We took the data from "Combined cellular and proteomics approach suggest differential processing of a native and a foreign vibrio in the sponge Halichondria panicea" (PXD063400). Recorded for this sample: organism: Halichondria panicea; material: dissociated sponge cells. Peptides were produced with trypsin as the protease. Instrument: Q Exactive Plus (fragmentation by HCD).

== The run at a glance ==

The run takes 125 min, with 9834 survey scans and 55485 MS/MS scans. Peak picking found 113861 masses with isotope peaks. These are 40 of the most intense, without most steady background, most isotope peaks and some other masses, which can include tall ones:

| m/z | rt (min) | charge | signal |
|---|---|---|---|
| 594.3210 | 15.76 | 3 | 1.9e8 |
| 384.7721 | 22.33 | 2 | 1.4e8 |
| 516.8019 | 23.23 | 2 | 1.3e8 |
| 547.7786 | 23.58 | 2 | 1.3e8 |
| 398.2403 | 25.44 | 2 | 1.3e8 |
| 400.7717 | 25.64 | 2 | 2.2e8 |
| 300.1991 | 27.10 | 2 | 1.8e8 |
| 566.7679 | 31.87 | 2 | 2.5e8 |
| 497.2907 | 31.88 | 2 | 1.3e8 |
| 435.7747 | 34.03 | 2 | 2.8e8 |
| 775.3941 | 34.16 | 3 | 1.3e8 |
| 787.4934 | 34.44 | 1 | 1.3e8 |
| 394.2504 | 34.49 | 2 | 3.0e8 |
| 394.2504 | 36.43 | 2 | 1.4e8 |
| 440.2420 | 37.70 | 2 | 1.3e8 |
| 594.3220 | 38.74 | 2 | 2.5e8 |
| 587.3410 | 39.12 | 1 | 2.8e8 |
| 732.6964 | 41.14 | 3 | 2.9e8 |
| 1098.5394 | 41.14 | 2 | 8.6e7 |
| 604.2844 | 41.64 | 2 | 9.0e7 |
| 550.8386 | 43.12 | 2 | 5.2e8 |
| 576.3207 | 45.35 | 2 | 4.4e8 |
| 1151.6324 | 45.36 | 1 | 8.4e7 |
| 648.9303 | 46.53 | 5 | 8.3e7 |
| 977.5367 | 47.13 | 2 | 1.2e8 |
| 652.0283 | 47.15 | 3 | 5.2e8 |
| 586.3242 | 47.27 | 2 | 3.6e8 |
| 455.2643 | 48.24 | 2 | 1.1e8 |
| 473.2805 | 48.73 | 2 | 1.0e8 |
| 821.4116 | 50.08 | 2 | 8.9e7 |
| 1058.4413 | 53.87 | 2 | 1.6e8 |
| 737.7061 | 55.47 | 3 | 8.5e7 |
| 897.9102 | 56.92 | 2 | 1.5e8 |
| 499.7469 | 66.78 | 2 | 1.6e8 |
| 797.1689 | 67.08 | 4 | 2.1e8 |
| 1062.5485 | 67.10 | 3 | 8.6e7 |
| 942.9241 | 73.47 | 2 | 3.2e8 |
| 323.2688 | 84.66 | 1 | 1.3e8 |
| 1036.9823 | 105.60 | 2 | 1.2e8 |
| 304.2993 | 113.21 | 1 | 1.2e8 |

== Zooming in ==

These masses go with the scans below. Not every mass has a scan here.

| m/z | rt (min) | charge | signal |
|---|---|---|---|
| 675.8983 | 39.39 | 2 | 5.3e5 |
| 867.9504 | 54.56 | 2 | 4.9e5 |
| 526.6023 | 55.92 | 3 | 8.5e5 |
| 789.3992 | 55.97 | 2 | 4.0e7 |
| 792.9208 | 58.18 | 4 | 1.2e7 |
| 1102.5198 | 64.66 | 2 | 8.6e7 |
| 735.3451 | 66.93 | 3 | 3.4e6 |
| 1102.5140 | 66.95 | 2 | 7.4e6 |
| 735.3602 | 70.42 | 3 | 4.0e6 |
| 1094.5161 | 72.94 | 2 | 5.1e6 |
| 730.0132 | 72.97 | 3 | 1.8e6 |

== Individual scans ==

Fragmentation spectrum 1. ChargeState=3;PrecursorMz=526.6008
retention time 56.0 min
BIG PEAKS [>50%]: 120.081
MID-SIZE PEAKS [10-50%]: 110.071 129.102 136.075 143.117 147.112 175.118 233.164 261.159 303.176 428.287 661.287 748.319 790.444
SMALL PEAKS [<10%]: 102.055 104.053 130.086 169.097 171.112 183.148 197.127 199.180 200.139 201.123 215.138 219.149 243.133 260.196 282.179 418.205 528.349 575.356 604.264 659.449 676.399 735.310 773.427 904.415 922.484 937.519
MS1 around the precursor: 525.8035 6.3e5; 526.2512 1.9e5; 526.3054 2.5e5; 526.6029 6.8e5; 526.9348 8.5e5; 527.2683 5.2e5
Annotated peaks: {"102.055": "imm(E)", "120.081": "imm(F)", "143.117": "a2", "171.112": "b2", "175.118": "y1", "303.176": "y3", "418.205": "y4", "604.264": "y6", "661.287": "y7", "748.319": "y8", "904.415": "y10"}
Matches:
* GILFVGSGVSGGEDGAR, probability 99%

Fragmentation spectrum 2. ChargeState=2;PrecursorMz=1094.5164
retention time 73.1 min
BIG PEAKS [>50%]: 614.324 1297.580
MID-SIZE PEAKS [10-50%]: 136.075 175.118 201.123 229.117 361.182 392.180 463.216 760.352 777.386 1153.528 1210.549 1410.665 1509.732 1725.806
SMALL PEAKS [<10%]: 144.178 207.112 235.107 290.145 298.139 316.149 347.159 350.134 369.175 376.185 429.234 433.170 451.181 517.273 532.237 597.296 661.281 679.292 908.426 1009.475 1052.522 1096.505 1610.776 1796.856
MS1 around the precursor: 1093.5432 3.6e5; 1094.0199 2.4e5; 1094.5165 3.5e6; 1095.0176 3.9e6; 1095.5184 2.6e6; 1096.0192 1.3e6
Annotated peaks: {"136.075": "imm(Y)", "175.118": "y1", "201.123": "a2", "229.117": "b2", "290.145": "y2", "350.134": "int YAN(deam)", "361.182": "y3", "392.180": "b3", "451.181": "int YAN(deam)T", "463.216": "b4", "661.281": "b6-18", "679.292": "b6", "1509.732": "y15", "1610.776": "y16", "1725.806": "y17", "1796.856": "y18"}
Matches:
* DLYAN(deam)TALSGGTTMYPGIADR, probability 90%

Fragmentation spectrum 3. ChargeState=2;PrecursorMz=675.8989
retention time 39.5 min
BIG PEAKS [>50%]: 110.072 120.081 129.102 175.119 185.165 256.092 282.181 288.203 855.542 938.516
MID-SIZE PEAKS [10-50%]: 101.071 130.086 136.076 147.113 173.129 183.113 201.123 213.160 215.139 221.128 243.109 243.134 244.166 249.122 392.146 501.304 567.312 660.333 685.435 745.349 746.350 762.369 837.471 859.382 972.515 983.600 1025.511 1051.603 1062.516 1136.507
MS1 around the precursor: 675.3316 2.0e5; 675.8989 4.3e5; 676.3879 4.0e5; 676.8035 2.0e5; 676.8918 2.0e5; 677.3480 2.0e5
Annotated peaks: {"110.072": "imm(H)", "173.129": "a2", "175.119": "y1", "183.113": "b2-18", "201.123": "b2", "243.109": "int GAN", "282.181": "b3-18", "837.471": "y8", "938.516": "y9", "1051.603": "y10"}
Matches:
* VTVLTGGANILHR, probability 90%

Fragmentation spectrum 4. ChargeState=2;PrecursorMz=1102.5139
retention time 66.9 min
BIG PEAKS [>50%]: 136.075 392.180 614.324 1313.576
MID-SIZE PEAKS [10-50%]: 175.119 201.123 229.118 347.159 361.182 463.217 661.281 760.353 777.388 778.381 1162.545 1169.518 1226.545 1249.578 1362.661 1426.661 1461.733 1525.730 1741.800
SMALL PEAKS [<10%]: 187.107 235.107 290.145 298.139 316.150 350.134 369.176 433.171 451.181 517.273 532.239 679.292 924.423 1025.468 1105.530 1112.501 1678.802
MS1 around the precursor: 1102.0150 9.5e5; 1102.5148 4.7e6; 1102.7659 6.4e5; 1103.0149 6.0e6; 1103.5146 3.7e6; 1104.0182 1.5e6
Compared with scan 2, the neutral mass is about 15.99 Da heavier. Shared peaks include scan 2's b2, b3, b4, b6, y1, y2 and y3. Moved by the same mass: scan 2's y15 to 1525.730, y17 to 1741.800.
Annotated peaks: {"136.075": "imm(Y)", "175.119": "y1", "201.123": "a2", "229.118": "b2", "235.107": "int YA", "290.145": "y2", "350.134": "int YAN(deam)", "361.182": "y3", "392.180": "b3", "451.181": "int YAN(deam)T", "463.217": "b4", "661.281": "b6-18", "679.292": "b6", "1461.733": "y15-64", "1525.730": "y15", "1741.800": "y17"}
Matches:
* DLYAN(deam)TALSGGTTM(ox)YPGIADR, probability 85%
* something else, probability 15%

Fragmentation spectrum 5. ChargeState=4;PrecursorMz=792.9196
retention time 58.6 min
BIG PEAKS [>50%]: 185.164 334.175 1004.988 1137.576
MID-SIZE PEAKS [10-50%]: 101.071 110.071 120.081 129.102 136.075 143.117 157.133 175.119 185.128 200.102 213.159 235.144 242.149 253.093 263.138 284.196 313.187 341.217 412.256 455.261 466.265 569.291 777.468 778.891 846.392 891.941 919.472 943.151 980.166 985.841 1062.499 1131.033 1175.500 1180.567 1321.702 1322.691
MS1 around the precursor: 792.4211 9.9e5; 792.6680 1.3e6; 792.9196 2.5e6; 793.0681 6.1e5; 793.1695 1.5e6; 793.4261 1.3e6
Annotated peaks: nothing assigned
Matches: none found

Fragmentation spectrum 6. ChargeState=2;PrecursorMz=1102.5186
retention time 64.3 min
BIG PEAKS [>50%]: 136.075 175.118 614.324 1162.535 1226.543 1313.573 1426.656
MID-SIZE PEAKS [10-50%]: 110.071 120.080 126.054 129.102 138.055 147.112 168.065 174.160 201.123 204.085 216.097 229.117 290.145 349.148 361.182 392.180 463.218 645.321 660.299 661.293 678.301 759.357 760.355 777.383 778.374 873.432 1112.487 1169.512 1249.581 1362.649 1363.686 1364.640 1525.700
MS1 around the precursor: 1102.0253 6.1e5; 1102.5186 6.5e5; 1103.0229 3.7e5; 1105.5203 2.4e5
Annotated peaks: {"136.075": "imm(Y)", "175.118": "y1", "201.123": "a2", "216.097": "int GGT", "229.117": "b2", "290.145": "y2", "349.148": "int YAN", "361.182": "y3", "392.180": "b3", "463.218": "b4", "660.299": "b6-18", "678.301": "b6"}
Matches:
* DLYANTALSGGTTM(ox)YPGIADR with an M+1 precursor, probability 80%
* something else, probability 20%

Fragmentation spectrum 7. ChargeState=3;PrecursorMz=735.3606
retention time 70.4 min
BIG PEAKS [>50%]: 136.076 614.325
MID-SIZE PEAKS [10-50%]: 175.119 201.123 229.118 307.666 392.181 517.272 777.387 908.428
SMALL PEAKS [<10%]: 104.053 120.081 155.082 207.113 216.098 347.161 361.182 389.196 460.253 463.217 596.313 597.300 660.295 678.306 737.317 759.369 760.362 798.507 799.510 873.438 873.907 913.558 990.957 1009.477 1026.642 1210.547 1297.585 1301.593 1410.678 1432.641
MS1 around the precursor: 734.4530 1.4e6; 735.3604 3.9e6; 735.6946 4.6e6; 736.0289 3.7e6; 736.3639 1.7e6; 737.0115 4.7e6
Annotated peaks: {"104.053": "imm(M)", "136.076": "imm(Y)", "175.119": "y1", "201.123": "a2", "216.098": "int GGT", "229.118": "b2", "361.182": "y3", "392.181": "b3", "463.217": "b4", "660.295": "b6-18", "678.306": "b6"}
Matches:
* DLYANTALSGGTTM(ox)YPGIADR with an M+1 precursor, probability 55%
* something else, probability 45%

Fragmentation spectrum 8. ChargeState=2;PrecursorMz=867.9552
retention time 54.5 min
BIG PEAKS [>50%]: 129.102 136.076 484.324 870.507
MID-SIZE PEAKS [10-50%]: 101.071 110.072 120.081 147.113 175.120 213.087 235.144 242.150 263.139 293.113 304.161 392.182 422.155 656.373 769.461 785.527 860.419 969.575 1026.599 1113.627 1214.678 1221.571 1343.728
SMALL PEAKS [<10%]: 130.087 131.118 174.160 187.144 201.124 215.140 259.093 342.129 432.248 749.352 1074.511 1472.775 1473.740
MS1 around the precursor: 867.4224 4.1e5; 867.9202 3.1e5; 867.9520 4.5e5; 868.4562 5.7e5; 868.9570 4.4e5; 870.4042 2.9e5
Annotated peaks: {"136.076": "imm(Y)", "175.120": "y1", "187.144": "int TI-28", "201.124": "int VT", "213.087": "int DP", "215.140": "int TI", "235.144": "a2", "259.093": "int EE", "263.139": "b2", "293.113": "int YE", "392.182": "b3", "422.155": "int YEE", "484.324": "y4", "656.373": "y6", "769.461": "y7", "870.507": "y8", "969.575": "y9", "1026.599": "y10", "1113.627": "y11", "1214.678": "y12", "1343.728": "y13", "1472.775": "y14"}
Matches:
* VYEETSGVTIGDPVLR, probability 99%

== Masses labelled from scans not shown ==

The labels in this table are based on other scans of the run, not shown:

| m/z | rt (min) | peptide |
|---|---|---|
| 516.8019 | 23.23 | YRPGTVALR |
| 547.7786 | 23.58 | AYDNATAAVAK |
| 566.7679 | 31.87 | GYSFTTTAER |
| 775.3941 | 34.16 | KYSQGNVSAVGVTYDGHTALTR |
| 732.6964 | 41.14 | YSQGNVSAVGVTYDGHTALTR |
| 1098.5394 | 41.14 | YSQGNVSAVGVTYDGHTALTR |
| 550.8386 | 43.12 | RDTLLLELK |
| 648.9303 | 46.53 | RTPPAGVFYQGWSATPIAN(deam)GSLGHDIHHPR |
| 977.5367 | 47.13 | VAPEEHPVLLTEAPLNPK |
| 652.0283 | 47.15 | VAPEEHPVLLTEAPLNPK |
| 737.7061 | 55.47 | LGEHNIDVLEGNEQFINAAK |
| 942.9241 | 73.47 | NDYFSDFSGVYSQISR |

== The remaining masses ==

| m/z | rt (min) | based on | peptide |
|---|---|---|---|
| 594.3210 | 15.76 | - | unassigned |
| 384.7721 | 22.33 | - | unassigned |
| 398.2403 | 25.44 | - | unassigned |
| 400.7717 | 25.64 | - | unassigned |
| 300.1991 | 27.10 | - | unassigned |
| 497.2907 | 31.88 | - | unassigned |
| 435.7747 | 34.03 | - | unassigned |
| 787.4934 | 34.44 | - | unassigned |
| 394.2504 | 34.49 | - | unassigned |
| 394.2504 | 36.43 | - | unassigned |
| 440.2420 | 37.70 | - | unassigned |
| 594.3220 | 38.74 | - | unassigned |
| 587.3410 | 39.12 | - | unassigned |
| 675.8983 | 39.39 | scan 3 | VTVLTGGANILHR |
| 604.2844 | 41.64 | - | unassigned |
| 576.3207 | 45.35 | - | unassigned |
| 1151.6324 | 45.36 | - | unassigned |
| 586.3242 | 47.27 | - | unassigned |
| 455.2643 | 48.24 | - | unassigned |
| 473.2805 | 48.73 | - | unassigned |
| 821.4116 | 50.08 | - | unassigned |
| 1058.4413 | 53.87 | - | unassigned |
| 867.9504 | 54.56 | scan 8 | VYEETSGVTIGDPVLR |
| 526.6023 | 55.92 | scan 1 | GILFVGSGVSGGEDGAR |
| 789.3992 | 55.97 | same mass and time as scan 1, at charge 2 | GILFVGSGVSGGEDGAR |
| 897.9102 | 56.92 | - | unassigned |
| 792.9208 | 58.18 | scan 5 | unassigned |
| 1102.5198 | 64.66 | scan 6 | DLYANTALSGGTTM(ox)YPGIADR with an M+1 precursor (uncertain) |
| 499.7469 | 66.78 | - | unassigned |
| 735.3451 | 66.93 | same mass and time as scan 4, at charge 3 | DLYAN(deam)TALSGGTTM(ox)YPGIADR |
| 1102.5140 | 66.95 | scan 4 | DLYAN(deam)TALSGGTTM(ox)YPGIADR |
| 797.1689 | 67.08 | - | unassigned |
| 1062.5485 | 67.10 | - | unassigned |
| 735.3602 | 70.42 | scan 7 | DLYANTALSGGTTM(ox)YPGIADR with an M+1 precursor (uncertain) |
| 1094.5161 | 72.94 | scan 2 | DLYAN(deam)TALSGGTTMYPGIADR |
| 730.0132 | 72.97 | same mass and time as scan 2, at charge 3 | DLYAN(deam)TALSGGTTMYPGIADR |
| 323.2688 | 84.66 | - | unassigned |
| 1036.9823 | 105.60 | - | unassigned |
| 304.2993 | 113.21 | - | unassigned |